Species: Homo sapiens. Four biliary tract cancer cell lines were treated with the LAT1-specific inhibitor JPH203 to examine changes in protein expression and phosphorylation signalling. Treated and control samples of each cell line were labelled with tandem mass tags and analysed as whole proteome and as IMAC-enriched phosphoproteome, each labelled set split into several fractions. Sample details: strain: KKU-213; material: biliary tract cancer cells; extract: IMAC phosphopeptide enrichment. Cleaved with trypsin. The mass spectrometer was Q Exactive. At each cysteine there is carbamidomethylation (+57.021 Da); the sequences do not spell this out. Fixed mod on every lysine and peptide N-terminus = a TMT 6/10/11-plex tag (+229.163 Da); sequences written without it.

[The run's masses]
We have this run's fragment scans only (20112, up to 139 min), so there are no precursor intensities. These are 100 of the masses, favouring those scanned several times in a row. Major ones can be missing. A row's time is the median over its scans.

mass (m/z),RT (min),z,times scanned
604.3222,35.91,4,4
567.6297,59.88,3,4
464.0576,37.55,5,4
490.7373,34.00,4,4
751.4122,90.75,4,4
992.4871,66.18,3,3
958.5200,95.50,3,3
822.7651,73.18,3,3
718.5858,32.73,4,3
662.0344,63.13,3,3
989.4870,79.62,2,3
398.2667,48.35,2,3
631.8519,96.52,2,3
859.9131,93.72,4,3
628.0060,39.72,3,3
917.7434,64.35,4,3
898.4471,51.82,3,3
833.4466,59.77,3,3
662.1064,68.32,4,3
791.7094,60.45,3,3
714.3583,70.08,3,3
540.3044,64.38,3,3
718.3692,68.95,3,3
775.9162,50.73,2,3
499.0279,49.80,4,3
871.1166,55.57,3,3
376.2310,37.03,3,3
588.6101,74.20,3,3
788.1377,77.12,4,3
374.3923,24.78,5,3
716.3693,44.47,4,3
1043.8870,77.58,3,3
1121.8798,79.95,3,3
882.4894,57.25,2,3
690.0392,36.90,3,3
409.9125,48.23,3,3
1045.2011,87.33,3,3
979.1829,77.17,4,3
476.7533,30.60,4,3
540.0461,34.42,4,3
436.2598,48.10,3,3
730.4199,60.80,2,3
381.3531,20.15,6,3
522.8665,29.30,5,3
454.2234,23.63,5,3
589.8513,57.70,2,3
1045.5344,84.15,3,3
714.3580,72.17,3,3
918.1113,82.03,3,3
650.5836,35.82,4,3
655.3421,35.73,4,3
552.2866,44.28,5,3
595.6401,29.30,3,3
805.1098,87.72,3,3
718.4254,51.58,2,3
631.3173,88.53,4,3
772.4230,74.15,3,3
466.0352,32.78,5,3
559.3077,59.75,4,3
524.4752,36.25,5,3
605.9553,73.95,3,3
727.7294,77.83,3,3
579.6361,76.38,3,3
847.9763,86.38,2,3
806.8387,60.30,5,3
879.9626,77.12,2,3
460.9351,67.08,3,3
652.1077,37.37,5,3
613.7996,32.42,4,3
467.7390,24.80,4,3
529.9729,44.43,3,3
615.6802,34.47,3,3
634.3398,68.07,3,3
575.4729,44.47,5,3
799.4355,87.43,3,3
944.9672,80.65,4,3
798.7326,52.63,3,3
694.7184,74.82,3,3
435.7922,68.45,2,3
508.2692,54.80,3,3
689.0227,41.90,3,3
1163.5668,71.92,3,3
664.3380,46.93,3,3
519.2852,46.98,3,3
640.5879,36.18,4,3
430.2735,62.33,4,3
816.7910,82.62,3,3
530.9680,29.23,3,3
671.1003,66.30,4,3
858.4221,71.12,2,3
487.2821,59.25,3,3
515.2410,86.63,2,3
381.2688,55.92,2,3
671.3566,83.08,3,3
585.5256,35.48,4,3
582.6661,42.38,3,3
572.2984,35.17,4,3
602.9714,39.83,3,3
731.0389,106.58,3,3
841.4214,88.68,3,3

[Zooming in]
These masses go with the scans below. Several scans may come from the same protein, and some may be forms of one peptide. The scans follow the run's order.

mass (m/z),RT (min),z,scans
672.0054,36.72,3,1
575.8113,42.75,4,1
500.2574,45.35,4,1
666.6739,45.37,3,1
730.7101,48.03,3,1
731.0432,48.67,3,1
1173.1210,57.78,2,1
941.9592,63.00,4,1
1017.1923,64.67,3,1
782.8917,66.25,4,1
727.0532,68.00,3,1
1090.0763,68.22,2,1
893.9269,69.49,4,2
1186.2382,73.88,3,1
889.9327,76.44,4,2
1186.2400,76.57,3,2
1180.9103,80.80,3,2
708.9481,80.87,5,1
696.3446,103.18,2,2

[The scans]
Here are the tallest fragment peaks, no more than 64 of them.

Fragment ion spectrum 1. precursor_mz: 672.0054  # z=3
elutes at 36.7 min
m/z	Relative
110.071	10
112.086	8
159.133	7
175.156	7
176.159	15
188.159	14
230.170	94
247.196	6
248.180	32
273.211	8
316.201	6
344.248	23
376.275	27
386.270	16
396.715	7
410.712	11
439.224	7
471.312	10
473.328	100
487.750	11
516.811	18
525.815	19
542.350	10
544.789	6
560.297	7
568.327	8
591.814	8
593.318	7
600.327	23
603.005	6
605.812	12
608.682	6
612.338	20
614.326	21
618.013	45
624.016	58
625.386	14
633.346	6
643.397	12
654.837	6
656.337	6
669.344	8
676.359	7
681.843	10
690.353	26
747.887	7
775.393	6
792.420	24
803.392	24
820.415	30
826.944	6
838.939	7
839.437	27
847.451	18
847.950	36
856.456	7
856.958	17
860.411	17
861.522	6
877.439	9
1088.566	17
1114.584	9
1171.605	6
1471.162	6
Best candidate: RMSSEGPPRM[+15.9949]S[+79.9663]PK - very strong, 99%
Protein: Ataxin-2 (ATXN2, Q99700)
Fragment assignments:
376.275: y1+
473.328: y2+
386.270: b1+
820.415: b5+
410.712: b5++
877.439: b6+
439.224: b6++
487.750: b7++
614.326: b9++
542.350: y3-H3PO4+
803.392: b5-NH3+
860.411: b6-NH3+
605.812: b9-NH3++
792.420: a5+
112.086: imm. R-NH3
230.170: cleaved tag

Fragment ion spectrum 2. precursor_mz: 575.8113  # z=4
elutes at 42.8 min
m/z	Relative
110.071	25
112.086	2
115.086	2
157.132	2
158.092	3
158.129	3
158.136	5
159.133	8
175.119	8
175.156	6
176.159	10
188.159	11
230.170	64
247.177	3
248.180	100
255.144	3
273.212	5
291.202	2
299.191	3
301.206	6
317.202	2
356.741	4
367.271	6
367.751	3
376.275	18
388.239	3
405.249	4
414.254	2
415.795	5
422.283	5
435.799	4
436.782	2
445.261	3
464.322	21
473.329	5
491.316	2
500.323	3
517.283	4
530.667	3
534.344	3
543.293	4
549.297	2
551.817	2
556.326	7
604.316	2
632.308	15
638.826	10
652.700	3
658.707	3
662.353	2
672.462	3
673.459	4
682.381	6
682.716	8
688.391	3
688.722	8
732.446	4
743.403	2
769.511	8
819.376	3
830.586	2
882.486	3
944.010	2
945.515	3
Best candidate: no confident match

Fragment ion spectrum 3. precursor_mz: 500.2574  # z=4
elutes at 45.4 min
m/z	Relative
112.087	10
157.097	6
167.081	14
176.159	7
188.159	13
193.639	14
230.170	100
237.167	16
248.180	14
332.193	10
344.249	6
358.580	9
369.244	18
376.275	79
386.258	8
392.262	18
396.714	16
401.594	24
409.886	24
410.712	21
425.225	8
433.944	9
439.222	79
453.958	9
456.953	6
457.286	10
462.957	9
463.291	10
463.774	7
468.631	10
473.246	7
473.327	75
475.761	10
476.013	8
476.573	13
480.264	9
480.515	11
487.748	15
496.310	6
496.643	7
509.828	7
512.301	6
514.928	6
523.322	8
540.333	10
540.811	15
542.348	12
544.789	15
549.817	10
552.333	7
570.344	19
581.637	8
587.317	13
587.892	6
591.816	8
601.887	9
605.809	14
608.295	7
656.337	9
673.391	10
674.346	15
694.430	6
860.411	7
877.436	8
Relative to scan 1, the neutral mass is about 15.99 Da lighter. Shared peaks include that scan's b5++, b6+, b6++, b7++, y1+ and y2+.
Best candidate: RMSSEGPPRMS[+79.9663]PK - very strong, 99%
Protein: Ataxin-2 (ATXN2, Q99700)
Fragment assignments:
376.275: y1+
473.327: y2+
237.167: y2++
193.639: b1++
410.712: b5++
877.436: b6+
439.222: b6++
487.748: b7++
409.886: b9+++
542.348: y3-H3PO4+
673.391: y4-H3PO4+
463.774: y6-H3PO4++
512.301: y7-H3PO4++
540.811: y8-H3PO4++
587.317: b3-NH3+
674.346: b4-NH3+
860.411: b6-NH3+
605.809: b9-NH3++
475.761: precursor-H3PO4++++
112.087: imm. R-NH3
230.170: cleaved tag
476.013: precursor-H3PO4++++ 13C

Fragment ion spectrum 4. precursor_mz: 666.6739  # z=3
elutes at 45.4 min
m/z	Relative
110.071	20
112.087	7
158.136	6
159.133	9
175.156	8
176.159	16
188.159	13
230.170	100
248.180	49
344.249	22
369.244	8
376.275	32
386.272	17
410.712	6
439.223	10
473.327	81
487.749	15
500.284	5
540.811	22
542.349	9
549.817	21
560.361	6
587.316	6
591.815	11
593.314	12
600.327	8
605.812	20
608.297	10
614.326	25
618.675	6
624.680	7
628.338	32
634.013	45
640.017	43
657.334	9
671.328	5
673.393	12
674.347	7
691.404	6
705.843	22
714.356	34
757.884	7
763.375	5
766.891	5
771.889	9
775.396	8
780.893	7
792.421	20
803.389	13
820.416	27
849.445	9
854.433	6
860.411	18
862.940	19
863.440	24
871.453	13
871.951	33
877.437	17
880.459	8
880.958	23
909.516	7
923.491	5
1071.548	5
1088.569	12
The same neutral mass as scan 3, in a different charge state and at about the same time. Shared peaks include that scan's b5++, b6+, b6++, b7++, y1+ and y2+.
Best candidate: RMSSEGPPRMS[+79.9663]PK - very strong, 99%
Protein: Ataxin-2 (ATXN2, Q99700)
Fragment assignments:
376.275: y1+
473.327: y2+
386.272: b1+
820.416: b5+
410.712: b5++
877.437: b6+
439.223: b6++
487.749: b7++
1071.548: b8+
614.326: b9++
542.349: y3-H3PO4+
673.393: y4-H3PO4+
540.811: y8-H3PO4++
757.884: y12-H3PO4++
500.284: b2-NH3+
587.316: b3-NH3+
674.347: b4-NH3+
803.389: b5-NH3+
860.411: b6-NH3+
605.812: b9-NH3++
671.328: b10-NH3++
714.356: b11-H3PO4++
792.421: a5+
849.445: a6+
634.013: precursor-H3PO4+++
112.087: imm. R-NH3
230.170: cleaved tag

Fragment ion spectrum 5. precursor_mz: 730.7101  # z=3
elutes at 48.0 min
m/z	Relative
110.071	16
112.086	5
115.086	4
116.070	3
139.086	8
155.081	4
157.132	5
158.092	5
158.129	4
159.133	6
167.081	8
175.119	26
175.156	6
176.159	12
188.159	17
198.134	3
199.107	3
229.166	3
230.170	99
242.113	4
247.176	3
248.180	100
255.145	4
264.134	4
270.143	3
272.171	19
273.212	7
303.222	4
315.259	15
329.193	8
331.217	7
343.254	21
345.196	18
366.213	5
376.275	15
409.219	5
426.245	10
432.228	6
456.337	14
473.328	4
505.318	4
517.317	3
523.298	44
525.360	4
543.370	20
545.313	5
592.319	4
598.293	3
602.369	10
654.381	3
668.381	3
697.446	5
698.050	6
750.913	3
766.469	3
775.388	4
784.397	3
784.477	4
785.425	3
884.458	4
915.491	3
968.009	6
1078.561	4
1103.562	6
Best candidate: IISPGSSTPSSTRS[+79.9663]PPPGR - strong, 90%
Protein: Regulation of nuclear pre-mRNA domain-containing protein 2 (RPRD2, Q5VT52)
Fragment assignments:
175.119: y1+
329.193: y3+
426.245: y4+
523.298: y5+
343.254: b1+
456.337: b2+
543.370: b3+
697.446: b5+
784.477: b6+
750.913: b13++
158.092: y1-NH3+
409.219: y4-NH3+
592.319: y6-H3PO4+
775.388: y16-H3PO4++
525.360: b3-H2O+
766.469: b6-H2O+
785.425: b14-H3PO4++
315.259: a1+
698.050: precursor-H3PO4+++
242.113: int(SPG)
112.086: imm. R-NH3
230.170: cleaved tag

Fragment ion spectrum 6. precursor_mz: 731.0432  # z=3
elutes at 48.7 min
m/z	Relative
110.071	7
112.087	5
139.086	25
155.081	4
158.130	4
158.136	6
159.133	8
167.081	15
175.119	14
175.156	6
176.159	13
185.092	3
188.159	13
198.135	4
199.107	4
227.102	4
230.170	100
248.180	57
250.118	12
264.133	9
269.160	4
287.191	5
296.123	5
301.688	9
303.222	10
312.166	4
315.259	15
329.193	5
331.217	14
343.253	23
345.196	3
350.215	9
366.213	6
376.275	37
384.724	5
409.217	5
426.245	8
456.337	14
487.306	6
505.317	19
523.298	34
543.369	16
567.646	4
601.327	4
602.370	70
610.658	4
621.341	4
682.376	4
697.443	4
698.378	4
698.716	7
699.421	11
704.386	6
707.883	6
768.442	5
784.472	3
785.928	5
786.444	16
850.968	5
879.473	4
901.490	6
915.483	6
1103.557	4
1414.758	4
Best candidate: IISPGSSTPSSTRS[+79.9663]PPPGR picked at isotope +1 - weak, 55% or IISPGSSTPSS[+79.9663]TRSPPPGR picked at isotope +1 - very weak, 10% or IISPGSS[+79.9663]TPSSTRSPPPGR picked at isotope +1 - very weak, 10% or IISPGSST[+79.9663]PSSTRSPPPGR picked at isotope +1 - very weak, 5%
Too few site-determining ions to place the modification firmly.
Protein: Regulation of nuclear pre-mRNA domain-containing protein 2 (RPRD2, Q5VT52)
Fragment assignments, taking the likeliest candidate:
175.119: y1+
329.193: y3+
426.245: y4+
523.298: y5+
343.253: b1+
456.337: b2+
543.369: b3+
697.443: b5+
784.472: b6+
312.166: y3-NH3+
409.217: y4-NH3+
315.259: a1+
112.087: imm. R-NH3
230.170: cleaved tag

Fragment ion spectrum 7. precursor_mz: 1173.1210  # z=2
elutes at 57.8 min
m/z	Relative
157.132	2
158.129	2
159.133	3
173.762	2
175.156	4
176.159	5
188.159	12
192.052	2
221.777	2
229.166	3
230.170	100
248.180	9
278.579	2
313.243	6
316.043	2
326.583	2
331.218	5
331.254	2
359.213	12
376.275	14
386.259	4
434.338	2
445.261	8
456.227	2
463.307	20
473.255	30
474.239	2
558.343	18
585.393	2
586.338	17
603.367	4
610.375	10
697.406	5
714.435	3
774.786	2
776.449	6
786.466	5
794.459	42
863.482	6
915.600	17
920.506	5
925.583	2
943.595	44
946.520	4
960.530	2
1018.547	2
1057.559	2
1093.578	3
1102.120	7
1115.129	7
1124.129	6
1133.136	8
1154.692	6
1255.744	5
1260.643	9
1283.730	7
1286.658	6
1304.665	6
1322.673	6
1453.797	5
Best candidate: ENIKPNETS[+79.9663]PSFSK - very strong, 98%
Protein: Ataxin-2 (ATXN2, Q99700)
Fragment assignments:
376.275: y1+
463.307: y2+
610.375: y3+
697.406: y4+
794.459: y5+
359.213: b1+
473.255: b2+
586.338: b3+
943.595: b4+
1154.692: b6+
1283.730: b7+
776.449: y5-H2O+
863.482: y6-H3PO4+
1093.578: y8-H3PO4+
1304.665: y10-H3PO4+
456.227: b2-NH3+
925.583: b4-H2O+
1453.797: b9-H3PO4+
331.218: a1+
445.261: a2+
558.343: a3+
915.600: a4+
1255.744: a7+
1124.129: precursor-H3PO4++
585.393: int(NIK)
230.170: cleaved tag

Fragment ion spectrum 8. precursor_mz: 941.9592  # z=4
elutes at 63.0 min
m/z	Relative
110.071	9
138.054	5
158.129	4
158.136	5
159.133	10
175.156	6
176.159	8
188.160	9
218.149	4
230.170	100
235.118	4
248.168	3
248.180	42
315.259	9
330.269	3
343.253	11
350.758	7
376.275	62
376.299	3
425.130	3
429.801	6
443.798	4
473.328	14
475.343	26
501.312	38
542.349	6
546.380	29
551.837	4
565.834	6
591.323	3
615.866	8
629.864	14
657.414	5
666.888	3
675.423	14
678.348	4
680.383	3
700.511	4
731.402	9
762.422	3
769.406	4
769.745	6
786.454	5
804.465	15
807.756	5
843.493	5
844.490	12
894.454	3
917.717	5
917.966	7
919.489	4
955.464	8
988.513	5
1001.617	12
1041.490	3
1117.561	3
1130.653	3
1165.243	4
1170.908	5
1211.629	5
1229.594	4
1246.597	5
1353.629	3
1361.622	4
Best candidate: IKWDEQTSNTKGDDDEES[+79.9663]DEEAVK - strong, 95%
Protein: U4/U6 small nuclear ribonucleoprotein Prp3 (PRPF3, O43395)
Fragment assignments:
376.275: y1+
475.343: y2+
546.380: y3+
675.423: y4+
804.465: y5+
919.489: y6+
343.253: b1+
700.511: b2+
350.758: b2++
443.798: b3++
1001.617: b4+
501.312: b4++
1130.653: b5+
565.834: b5++
629.864: b6++
680.383: b7++
769.406: b14+++
807.756: b15+++
657.414: y4-H2O+
786.454: y5-H2O+
988.513: y7-H3PO4+
1117.561: y8-H3PO4+
1246.597: y9-H3PO4+
1361.622: y10-H3PO4+
315.259: a1+
230.170: cleaved tag
769.745: b14+++ 13C

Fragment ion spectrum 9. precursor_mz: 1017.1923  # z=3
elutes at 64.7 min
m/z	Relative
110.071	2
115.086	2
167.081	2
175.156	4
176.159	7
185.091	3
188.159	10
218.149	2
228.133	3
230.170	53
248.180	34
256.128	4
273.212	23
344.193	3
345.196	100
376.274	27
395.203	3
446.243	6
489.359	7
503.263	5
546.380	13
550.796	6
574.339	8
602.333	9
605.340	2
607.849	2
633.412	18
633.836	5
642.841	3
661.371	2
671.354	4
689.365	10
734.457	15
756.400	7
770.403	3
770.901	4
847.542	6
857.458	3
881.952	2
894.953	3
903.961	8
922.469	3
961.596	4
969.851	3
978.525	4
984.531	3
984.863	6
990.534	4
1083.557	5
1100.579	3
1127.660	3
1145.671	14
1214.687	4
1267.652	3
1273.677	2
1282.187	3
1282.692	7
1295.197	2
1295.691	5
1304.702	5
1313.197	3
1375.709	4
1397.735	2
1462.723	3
Best candidate: N[+0.9840]TGVSPAS[+79.9663]RPSPGTPTSPSNLTSGLK - strong, 90%
Protein: Regulation of nuclear pre-mRNA domain-containing protein 2 (RPRD2, Q5VT52)
Fragment assignments:
376.274: y1+
489.359: y2+
546.380: y3+
633.412: y4+
734.457: y5+
847.542: y6+
1145.671: y9+
345.196: b1+
446.243: b2+
503.263: b3+
602.333: b4+
689.365: b5+
857.458: b7+
1127.660: y9-H2O+
1214.687: y10-H2O+
607.849: y10-H2O++
671.354: b5-H2O+
633.836: b11-H3PO4++
903.961: b17-H3PO4++
574.339: a4+
661.371: a5+
984.531: precursor-H3PO4+++
167.081: int(SP-H2O)
185.091: int(SP)
228.133: int(NL)
256.128: int(SPA)
230.170: cleaved tag
984.863: precursor-H3PO4+++ 13C

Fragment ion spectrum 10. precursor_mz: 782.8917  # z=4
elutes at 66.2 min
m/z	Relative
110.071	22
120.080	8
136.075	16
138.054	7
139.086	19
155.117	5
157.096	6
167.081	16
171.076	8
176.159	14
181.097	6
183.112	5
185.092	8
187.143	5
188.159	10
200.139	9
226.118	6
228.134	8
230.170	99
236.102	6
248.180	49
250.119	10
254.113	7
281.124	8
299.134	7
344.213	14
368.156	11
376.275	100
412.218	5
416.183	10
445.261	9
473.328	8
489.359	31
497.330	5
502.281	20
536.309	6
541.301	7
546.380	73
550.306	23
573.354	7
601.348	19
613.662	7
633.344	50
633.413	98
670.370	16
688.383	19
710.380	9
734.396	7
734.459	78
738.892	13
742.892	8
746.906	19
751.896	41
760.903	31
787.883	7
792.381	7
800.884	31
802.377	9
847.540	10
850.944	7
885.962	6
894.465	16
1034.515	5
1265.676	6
Best candidate: NTGVSPASRPS[+79.9663]PGTPTS[+79.9663]PSNLTSGLK - very weak, 35% or NTGVSPASRPS[+79.9663]PGT[+79.9663]PTSPSNLTSGLK - very weak, 30% or NTGVSPASRPS[+79.9663]PGTPTSPS[+79.9663]NLTSGLK - very weak, 10% or NTGVSPAS[+79.9663]RPSPGTPTS[+79.9663]PSNLTSGLK - very weak, 5%
Too few site-determining ions to place the modification firmly.
Protein: Regulation of nuclear pre-mRNA domain-containing protein 2 (RPRD2, Q5VT52), if the peptide is right
Fragment assignments, taking the likeliest candidate:
376.275: y1+
489.359: y2+
546.380: y3+
633.413: y4+
734.459: y5+
847.540: y6+
344.213: b1+
445.261: b2+
502.281: b3+
601.348: b4+
688.383: b5+
550.306: b9++
670.370: b5-H2O+
541.301: b9-H2O++
1265.676: b11-H3PO4+
633.344: b11-H3PO4++
710.380: b13-H3PO4++
760.903: b14-H3PO4++
800.884: b14-H2O++
573.354: a4+
157.096: int(GV)
167.081: int(SP-H2O)
185.092: int(SP)
200.139: int(NL-CO)
228.134: int(NL)
281.124: int(PSN-H2O)
299.134: int(PSN)
412.218: int(PSNL)
230.170: cleaved tag

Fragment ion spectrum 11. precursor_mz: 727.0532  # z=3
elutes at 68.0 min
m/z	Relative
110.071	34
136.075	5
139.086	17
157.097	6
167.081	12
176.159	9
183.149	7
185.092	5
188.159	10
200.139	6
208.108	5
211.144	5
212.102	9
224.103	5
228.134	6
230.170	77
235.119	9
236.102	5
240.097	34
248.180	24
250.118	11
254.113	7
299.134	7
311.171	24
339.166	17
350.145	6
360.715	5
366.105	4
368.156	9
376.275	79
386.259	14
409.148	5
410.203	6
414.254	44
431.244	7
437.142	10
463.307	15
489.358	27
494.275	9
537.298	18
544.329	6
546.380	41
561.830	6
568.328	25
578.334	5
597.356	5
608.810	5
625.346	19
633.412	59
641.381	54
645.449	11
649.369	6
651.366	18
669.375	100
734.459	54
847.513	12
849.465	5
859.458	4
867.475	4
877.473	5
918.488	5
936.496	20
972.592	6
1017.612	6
Compared with scan 9, this peptide measures about 870.42 Da lighter. Recurring here: scan 9's y1+, y2+, y3+, y4+ and y5+.
Best candidate: PSPGTPTS[+79.9663]PSNLTSGLK - strong, 90% or PSPGTPTSPS[+79.9663]NLTSGLK - very weak, 10%
Too few site-determining ions to place the modification firmly.
Protein: Regulation of nuclear pre-mRNA domain-containing protein 2 (RPRD2, Q5VT52)
Fragment assignments, taking the likeliest candidate:
376.275: y1+
489.358: y2+
546.380: y3+
633.412: y4+
734.459: y5+
414.254: b2+
568.328: b4+
669.375: b5+
867.475: b7+
651.366: b5-H2O+
849.465: b7-H2O+
936.496: b8-H3PO4+
386.259: a2+
641.381: a5+
157.097: int(SP-CO)
167.081: int(SP-H2O)
185.092: int(SP)
200.139: int(NL-CO)
228.134: int(NL)
299.134: int(PSN)
366.105: int(PTS[+79.9663])
230.170: cleaved tag

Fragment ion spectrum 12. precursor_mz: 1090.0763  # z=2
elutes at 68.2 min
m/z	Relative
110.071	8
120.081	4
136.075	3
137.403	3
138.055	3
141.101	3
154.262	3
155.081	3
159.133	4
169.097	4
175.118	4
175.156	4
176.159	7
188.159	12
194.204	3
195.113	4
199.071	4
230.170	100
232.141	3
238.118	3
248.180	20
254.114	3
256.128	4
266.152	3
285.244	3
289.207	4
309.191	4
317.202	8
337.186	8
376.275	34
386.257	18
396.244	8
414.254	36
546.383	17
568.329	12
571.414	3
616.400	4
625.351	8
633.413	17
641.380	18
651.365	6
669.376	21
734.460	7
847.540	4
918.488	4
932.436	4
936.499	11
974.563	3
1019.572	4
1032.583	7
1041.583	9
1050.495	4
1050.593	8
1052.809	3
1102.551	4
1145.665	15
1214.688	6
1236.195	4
Same neutral mass as scan 11, in a different charge state and at about the same time. The peaks in common include scan 11's b2+, b4+, b5+, y1+, y3+, y4+ and y5+.
Best candidate: PSPGTPTS[+79.9663]PSNLTSGLK - strong, 95%
Protein: Regulation of nuclear pre-mRNA domain-containing protein 2 (RPRD2, Q5VT52)
Fragment assignments:
376.275: y1+
546.383: y3+
633.413: y4+
734.460: y5+
847.540: y6+
1145.665: y9+
414.254: b2+
568.329: b4+
669.376: b5+
1214.688: y10-H3PO4+
396.244: b2-H2O+
651.365: b5-H2O+
936.499: b8-H3PO4+
386.257: a2+
641.380: a5+
238.118: int(PGT-H2O)
256.128: int(PGT)
230.170: cleaved tag

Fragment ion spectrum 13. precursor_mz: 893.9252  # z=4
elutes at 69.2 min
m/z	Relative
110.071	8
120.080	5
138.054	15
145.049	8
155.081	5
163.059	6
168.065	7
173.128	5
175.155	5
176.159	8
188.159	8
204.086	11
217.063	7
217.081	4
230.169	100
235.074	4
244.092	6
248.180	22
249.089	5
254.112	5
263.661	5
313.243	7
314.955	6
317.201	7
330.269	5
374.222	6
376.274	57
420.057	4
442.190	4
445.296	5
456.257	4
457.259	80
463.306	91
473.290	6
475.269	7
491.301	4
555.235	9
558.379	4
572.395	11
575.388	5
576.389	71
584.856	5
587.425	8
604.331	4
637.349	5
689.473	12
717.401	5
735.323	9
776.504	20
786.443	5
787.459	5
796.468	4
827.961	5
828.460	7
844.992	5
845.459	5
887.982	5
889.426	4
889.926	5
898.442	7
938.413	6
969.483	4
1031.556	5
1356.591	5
Best candidate: SGT[+79.9663]PTQDEM[+15.9949]MDKPTSSSVDTM[+15.9949]SLLSK - weak, 50% or SGT[+79.9663]PTQDEMM[+15.9949]DKPTSSSVDTM[+15.9949]SLLSK - weak, 40%
Too few site-determining ions to place the modification firmly.
Protein: Regulation of nuclear pre-mRNA domain-containing protein 2 (RPRD2, Q5VT52)
Fragment assignments, taking the likeliest candidate:
376.274: y1+
463.306: y2+
576.389: y3+
689.473: y4+
776.504: y5+
317.201: b1+
374.222: b2+
555.235: b3+
938.413: b12++
445.296: y2-H2O+
558.379: y3-H2O+
457.259: b3-H3PO4+
735.323: b5-H2O+
898.442: b7-H3PO4+
889.426: precursor-H2O++++
217.063: int(M[+15.9949]S-H2O)
217.081: int(DT)
235.074: int(M[+15.9949]S)
244.092: int(QD)
249.089: int(TM[+15.9949])
442.190: int(PTQD)
473.290: int(DK)
604.331: int(MDK)
230.169: cleaved tag

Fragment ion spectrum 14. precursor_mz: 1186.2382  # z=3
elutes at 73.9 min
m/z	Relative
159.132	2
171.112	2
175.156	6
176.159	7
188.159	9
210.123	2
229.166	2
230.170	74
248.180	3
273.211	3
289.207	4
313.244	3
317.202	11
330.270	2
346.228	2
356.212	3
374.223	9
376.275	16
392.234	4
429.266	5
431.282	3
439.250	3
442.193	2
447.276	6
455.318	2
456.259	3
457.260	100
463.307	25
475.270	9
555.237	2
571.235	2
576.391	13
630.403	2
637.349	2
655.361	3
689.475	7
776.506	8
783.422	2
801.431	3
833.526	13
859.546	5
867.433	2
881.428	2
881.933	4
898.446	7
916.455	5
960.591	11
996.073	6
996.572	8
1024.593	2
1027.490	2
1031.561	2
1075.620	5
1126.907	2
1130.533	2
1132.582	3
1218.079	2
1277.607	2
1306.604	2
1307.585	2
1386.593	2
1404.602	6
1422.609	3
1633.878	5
Best candidate: SGTPTQDEMMDKPTSSS[+79.9663]VDTM[+15.9949]SLLSK - very weak, 25% or SGTPTQDEMMDKPTSS[+79.9663]SVDTM[+15.9949]SLLSK - very weak, 20% or SGTPTQDEMMDKPTS[+79.9663]SSVDTM[+15.9949]SLLSK - very weak, 20% or SGT[+79.9663]PTQDEMMDKPTSSSVDTM[+15.9949]SLLSK - very weak, 15%
Too few site-determining ions to place the modification firmly.
Protein: Regulation of nuclear pre-mRNA domain-containing protein 2 (RPRD2, Q5VT52)
Fragment assignments, taking the likeliest candidate:
376.275: y1+
463.307: y2+
576.391: y3+
689.475: y4+
776.506: y5+
1024.593: y7+
317.202: b1+
374.223: b2+
475.270: b3+
801.431: b6+
916.455: b7+
1307.585: b10+
1422.609: b11+
859.546: y6-CH4SO+
960.591: y7-CH4SO+
1075.620: y8-CH4SO+
356.212: b2-H2O+
457.260: b3-H2O+
655.361: b5-H2O+
783.422: b6-H2O+
898.446: b7-H2O+
1027.490: b8-H2O+
1404.602: b11-H2O+
881.428: b12-H2O++
1218.079: b19-H3PO4++
289.207: a1+
346.228: a2+
447.276: a3+
442.193: int(PTQD)
455.318: int(KP)
571.235: int(PTQDE)
230.170: cleaved tag
881.933: b12-H2O++ 13C

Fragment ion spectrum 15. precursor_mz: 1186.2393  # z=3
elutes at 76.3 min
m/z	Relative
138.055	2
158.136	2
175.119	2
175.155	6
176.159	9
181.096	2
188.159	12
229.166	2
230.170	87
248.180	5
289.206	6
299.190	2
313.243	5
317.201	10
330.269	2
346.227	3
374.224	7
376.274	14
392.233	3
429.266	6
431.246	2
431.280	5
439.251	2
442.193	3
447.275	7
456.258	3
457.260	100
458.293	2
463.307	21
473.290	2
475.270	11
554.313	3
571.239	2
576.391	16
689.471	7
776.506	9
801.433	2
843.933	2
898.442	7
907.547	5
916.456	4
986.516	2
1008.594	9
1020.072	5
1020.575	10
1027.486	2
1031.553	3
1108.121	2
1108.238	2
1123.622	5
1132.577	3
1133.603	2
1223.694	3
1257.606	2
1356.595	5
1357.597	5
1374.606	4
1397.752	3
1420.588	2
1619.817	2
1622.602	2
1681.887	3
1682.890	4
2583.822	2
Best candidate: SGTPT[+79.9663]QDEM[+15.9949]MDKPTSSSVDTMSLLSK - very weak, 35% or SGT[+79.9663]PTQDEM[+15.9949]MDKPTSSSVDTMSLLSK - very weak, 30% or SGTPT[+79.9663]QDEMM[+15.9949]DKPTSSSVDTMSLLSK - very weak, 25%
Too few site-determining ions to place the modification firmly.
Protein: Regulation of nuclear pre-mRNA domain-containing protein 2 (RPRD2, Q5VT52)
Fragment assignments, taking the likeliest candidate:
376.274: y1+
463.307: y2+
576.391: y3+
689.471: y4+
776.506: y5+
907.547: y6+
1008.594: y7+
1123.622: y8+
1681.887: y14+
1020.072: y15++
317.201: b1+
374.224: b2+
475.270: b3+
457.260: b3-H2O+
554.313: b4-H2O+
898.442: b7-H3PO4+
1027.486: b8-H3PO4+
1420.588: b11-H3PO4+
289.206: a1+
346.227: a2+
447.275: a3+
473.290: int(DK)
230.170: cleaved tag
1020.575: y15++ 13C
1682.890: y14+ 13C

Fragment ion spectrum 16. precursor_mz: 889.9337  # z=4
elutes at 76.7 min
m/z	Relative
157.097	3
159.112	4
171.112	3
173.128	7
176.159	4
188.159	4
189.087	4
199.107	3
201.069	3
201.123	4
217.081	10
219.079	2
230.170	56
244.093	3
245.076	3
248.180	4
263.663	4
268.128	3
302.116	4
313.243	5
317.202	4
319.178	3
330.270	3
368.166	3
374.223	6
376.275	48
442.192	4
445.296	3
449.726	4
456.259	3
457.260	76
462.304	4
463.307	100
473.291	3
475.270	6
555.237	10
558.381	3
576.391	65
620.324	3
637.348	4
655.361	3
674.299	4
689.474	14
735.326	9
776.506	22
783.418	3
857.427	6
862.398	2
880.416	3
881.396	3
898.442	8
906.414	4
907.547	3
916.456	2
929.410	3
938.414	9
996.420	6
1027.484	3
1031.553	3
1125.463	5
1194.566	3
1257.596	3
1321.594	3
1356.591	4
Best candidate: SGT[+79.9663]PTQDEMM[+15.9949]DKPTSSSVDTMSLLSK - weak, 55% or SGT[+79.9663]PTQDEM[+15.9949]MDKPTSSSVDTMSLLSK - weak, 40%
Too few site-determining ions to place the modification firmly.
Protein: Regulation of nuclear pre-mRNA domain-containing protein 2 (RPRD2, Q5VT52)
Fragment assignments, taking the likeliest candidate:
376.275: y1+
463.307: y2+
576.391: y3+
689.474: y4+
776.506: y5+
907.547: y6+
655.361: y10++
317.202: b1+
374.223: b2+
555.237: b3+
881.396: b6+
996.420: b7+
1125.463: b8+
938.414: b12++
445.296: y2-H2O+
558.381: y3-H2O+
457.260: b3-H3PO4+
735.326: b5-H2O+
783.418: b6-H3PO4+
898.442: b7-H3PO4+
1027.484: b8-H3PO4+
929.410: b12-H2O++
171.112: int(PT-CO)
173.128: int(SL-CO)
189.087: int(TS)
199.107: int(PT)
201.069: int(MS-H2O)
201.123: int(SL)
217.081: int(DT)
219.079: int(MS)
244.093: int(QD)
245.076: int(DE)
442.192: int(PTQD)
473.291: int(DK)
620.324: int(M[+15.9949]DK)
230.170: cleaved tag

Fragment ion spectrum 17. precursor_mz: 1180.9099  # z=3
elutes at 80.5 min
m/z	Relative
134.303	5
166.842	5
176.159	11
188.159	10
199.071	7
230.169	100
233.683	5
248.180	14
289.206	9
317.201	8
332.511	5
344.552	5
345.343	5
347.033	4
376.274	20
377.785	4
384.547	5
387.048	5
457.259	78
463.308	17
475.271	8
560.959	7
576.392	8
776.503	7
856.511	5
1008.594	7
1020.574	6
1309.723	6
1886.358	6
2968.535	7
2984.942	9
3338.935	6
Best candidate: SGTPT[+79.9663]QDEMMDKPTSSSVDTMSLLSK - weak, 40% or SGT[+79.9663]PTQDEMMDKPTSSSVDTMSLLSK - very weak, 30% or SGTPTQDEMMDKPTSS[+79.9663]SVDTMSLLSK - very weak, 10% or SGTPTQDEMMDKPTS[+79.9663]SSVDTMSLLSK - very weak, 5%
Too few site-determining ions to place the modification firmly.
Protein: Regulation of nuclear pre-mRNA domain-containing protein 2 (RPRD2, Q5VT52)
Fragment assignments, taking the likeliest candidate:
376.274: y1+
463.308: y2+
576.392: y3+
776.503: y5+
1008.594: y7+
1309.723: y10+
317.201: b1+
475.271: b3+
457.259: b3-H2O+
289.206: a1+
230.169: cleaved tag

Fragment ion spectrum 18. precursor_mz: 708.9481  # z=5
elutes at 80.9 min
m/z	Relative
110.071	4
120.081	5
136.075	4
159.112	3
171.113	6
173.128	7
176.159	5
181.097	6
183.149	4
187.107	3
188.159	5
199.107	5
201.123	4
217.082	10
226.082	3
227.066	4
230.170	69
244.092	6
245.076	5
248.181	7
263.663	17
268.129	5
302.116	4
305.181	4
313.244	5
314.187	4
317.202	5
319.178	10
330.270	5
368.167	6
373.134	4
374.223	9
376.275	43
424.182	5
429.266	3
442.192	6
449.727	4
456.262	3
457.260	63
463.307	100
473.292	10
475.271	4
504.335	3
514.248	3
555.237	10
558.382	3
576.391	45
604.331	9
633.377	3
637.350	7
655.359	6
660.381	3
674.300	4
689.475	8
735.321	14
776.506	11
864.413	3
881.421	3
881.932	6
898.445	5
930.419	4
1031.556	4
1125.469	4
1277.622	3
Best candidate: SGT[+79.9663]PTQDEMMDKPTSSSVDTMSLLSK - strong, 90%
Protein: Regulation of nuclear pre-mRNA domain-containing protein 2 (RPRD2, Q5VT52)
Fragment assignments:
376.275: y1+
463.307: y2+
576.391: y3+
689.475: y4+
776.506: y5+
655.359: y10++
317.202: b1+
374.223: b2+
555.237: b3+
1125.469: b8+
930.419: b12++
558.382: y3-H2O+
457.260: b3-H3PO4+
735.321: b5-H2O+
898.445: b7-H3PO4+
159.112: int(SV-CO)
171.113: int(PT-CO)
173.128: int(SL-CO)
181.097: int(PT-H2O)
187.107: int(SV)
199.107: int(PT)
201.123: int(SL)
217.082: int(DT)
227.066: int(DE-H2O)
244.092: int(QD)
245.076: int(DE)
373.134: int(QDE)
442.192: int(PTQD)
473.292: int(DK)
604.331: int(MDK)
230.170: cleaved tag

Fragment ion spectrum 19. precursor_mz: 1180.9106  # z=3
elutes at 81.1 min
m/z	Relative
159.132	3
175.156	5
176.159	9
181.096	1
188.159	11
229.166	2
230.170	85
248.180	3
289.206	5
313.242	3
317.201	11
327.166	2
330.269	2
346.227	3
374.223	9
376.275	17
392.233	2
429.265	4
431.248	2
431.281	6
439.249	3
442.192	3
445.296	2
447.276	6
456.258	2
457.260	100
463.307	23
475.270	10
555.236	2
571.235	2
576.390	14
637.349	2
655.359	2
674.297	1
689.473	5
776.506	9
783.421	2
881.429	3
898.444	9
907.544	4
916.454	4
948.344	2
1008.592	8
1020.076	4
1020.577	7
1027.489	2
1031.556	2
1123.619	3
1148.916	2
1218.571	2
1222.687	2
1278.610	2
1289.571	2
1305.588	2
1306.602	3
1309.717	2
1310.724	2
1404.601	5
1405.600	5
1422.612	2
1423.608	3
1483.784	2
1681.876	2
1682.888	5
The same neutral mass as scan 18, at another charge and at about the same time. Recurring here: that scan's b2+, b3+, y1+, y2+, y3+, y4+, y5+ and y10++.
Best candidate: SGT[+79.9663]PTQDEMMDKPTSSSVDTMSLLSK - strong, 90% or SGTPT[+79.9663]QDEMMDKPTSSSVDTMSLLSK - very weak, 5%
Too few site-determining ions to place the modification firmly.
Protein: Regulation of nuclear pre-mRNA domain-containing protein 2 (RPRD2, Q5VT52)
Fragment assignments, taking the likeliest candidate:
376.275: y1+
463.307: y2+
576.390: y3+
689.473: y4+
776.506: y5+
907.544: y6+
1008.592: y7+
1123.619: y8+
1222.687: y9+
1309.717: y10+
655.359: y10++
1483.784: y12+
1681.876: y14+
1020.076: y15++
317.201: b1+
374.223: b2+
555.236: b3+
445.296: y2-H2O+
457.260: b3-H3PO4+
783.421: b6-H3PO4+
898.444: b7-H3PO4+
1027.489: b8-H3PO4+
1289.571: b10-H3PO4+
1404.601: b11-H3PO4+
881.429: b12-H3PO4++
289.206: a1+
346.227: a2+
327.166: int(PTQ)
442.192: int(PTQD)
571.235: int(PTQDE)
230.170: cleaved tag
1020.577: y15++ 13C
1310.724: y10+ 13C
1405.600: b11-H3PO4+ 13C
1682.888: y14+ 13C

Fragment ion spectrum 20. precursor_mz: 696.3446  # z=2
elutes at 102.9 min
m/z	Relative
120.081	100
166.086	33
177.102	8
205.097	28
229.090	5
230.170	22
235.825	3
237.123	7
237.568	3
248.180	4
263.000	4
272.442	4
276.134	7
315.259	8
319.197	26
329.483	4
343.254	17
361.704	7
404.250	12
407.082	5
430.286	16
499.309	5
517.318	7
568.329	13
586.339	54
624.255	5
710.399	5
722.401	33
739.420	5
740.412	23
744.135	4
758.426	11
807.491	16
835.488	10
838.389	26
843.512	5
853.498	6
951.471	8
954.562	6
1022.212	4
Best candidate: LSSS[+79.9663]PGLFGAF - very strong, 98%
Protein: Regulation of nuclear pre-mRNA domain-containing protein 2 (RPRD2, Q5VT52)
Fragment assignments:
166.086: y1+
237.123: y2+
343.254: b1+
430.286: b2+
517.318: b3+
838.389: b6+
951.471: b7+
276.134: y3-H2O+
499.309: b3-H2O+
586.339: b4-H3PO4+
740.412: b6-H3PO4+
853.498: b7-H3PO4+
315.259: a1+
177.102: int(FG-CO)
205.097: int(FG)
120.081: imm. F
230.170: cleaved tag

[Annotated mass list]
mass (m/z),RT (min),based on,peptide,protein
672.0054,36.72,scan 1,RMSSEGPPRM[+15.9949]S[+79.9663]PK,ATXN2
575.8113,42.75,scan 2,unknown,-
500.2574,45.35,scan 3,RMSSEGPPRMS[+79.9663]PK,ATXN2
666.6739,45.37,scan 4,RMSSEGPPRMS[+79.9663]PK,ATXN2
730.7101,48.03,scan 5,IISPGSSTPSSTRS[+79.9663]PPPGR,RPRD2
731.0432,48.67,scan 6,IISPGSSTPSSTRS[+79.9663]PPPGR picked at isotope +1 (site uncertain),RPRD2
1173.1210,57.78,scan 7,ENIKPNETS[+79.9663]PSFSK,ATXN2
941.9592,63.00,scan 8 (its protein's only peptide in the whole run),IKWDEQTSNTKGDDDEES[+79.9663]DEEAVK,PRPF3 (rests on one peptide)
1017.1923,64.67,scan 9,N[+0.9840]TGVSPAS[+79.9663]RPSPGTPTSPSNLTSGLK,RPRD2
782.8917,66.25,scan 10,NTGVSPASRPS[+79.9663]PGTPTS[+79.9663]PSNLTSGLK (only a guess),"RPRD2, if the peptide is right"
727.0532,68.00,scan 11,PSPGTPTS[+79.9663]PSNLTSGLK (site uncertain),RPRD2
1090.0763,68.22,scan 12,PSPGTPTS[+79.9663]PSNLTSGLK,RPRD2
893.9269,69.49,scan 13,SGT[+79.9663]PTQDEM[+15.9949]MDKPTSSSVDTM[+15.9949]SLLSK (site uncertain),RPRD2
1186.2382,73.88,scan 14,SGTPTQDEMMDKPTSSS[+79.9663]VDTM[+15.9949]SLLSK (site uncertain),RPRD2
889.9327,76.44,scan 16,SGT[+79.9663]PTQDEMM[+15.9949]DKPTSSSVDTMSLLSK (site uncertain),RPRD2
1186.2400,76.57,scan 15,SGTPT[+79.9663]QDEM[+15.9949]MDKPTSSSVDTMSLLSK (site uncertain),RPRD2
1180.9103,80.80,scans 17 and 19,SGT[+79.9663]PTQDEMMDKPTSSSVDTMSLLSK (site uncertain),RPRD2
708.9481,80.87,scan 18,SGT[+79.9663]PTQDEMMDKPTSSSVDTMSLLSK,RPRD2
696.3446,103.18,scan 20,LSSS[+79.9663]PGLFGAF,RPRD2

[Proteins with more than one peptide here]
- Scans 1, 3, 4 and 7: 2 peptides of Ataxin-2 (ATXN2, Q99700). These scans cover residues 614-626 and 764-777 of its 1313 residues.
- Scans 5, 6, 9, 11, 12, 13, 14, 15, 16, 17, 18, 19 and 20: 5 peptides of Regulation of nuclear pre-mRNA domain-containing protein 2 (RPRD2, Q5VT52). These scans cover residues 469-494, 730-774 and 906-916 of its 1461 residues. Scan 10 may belong here too.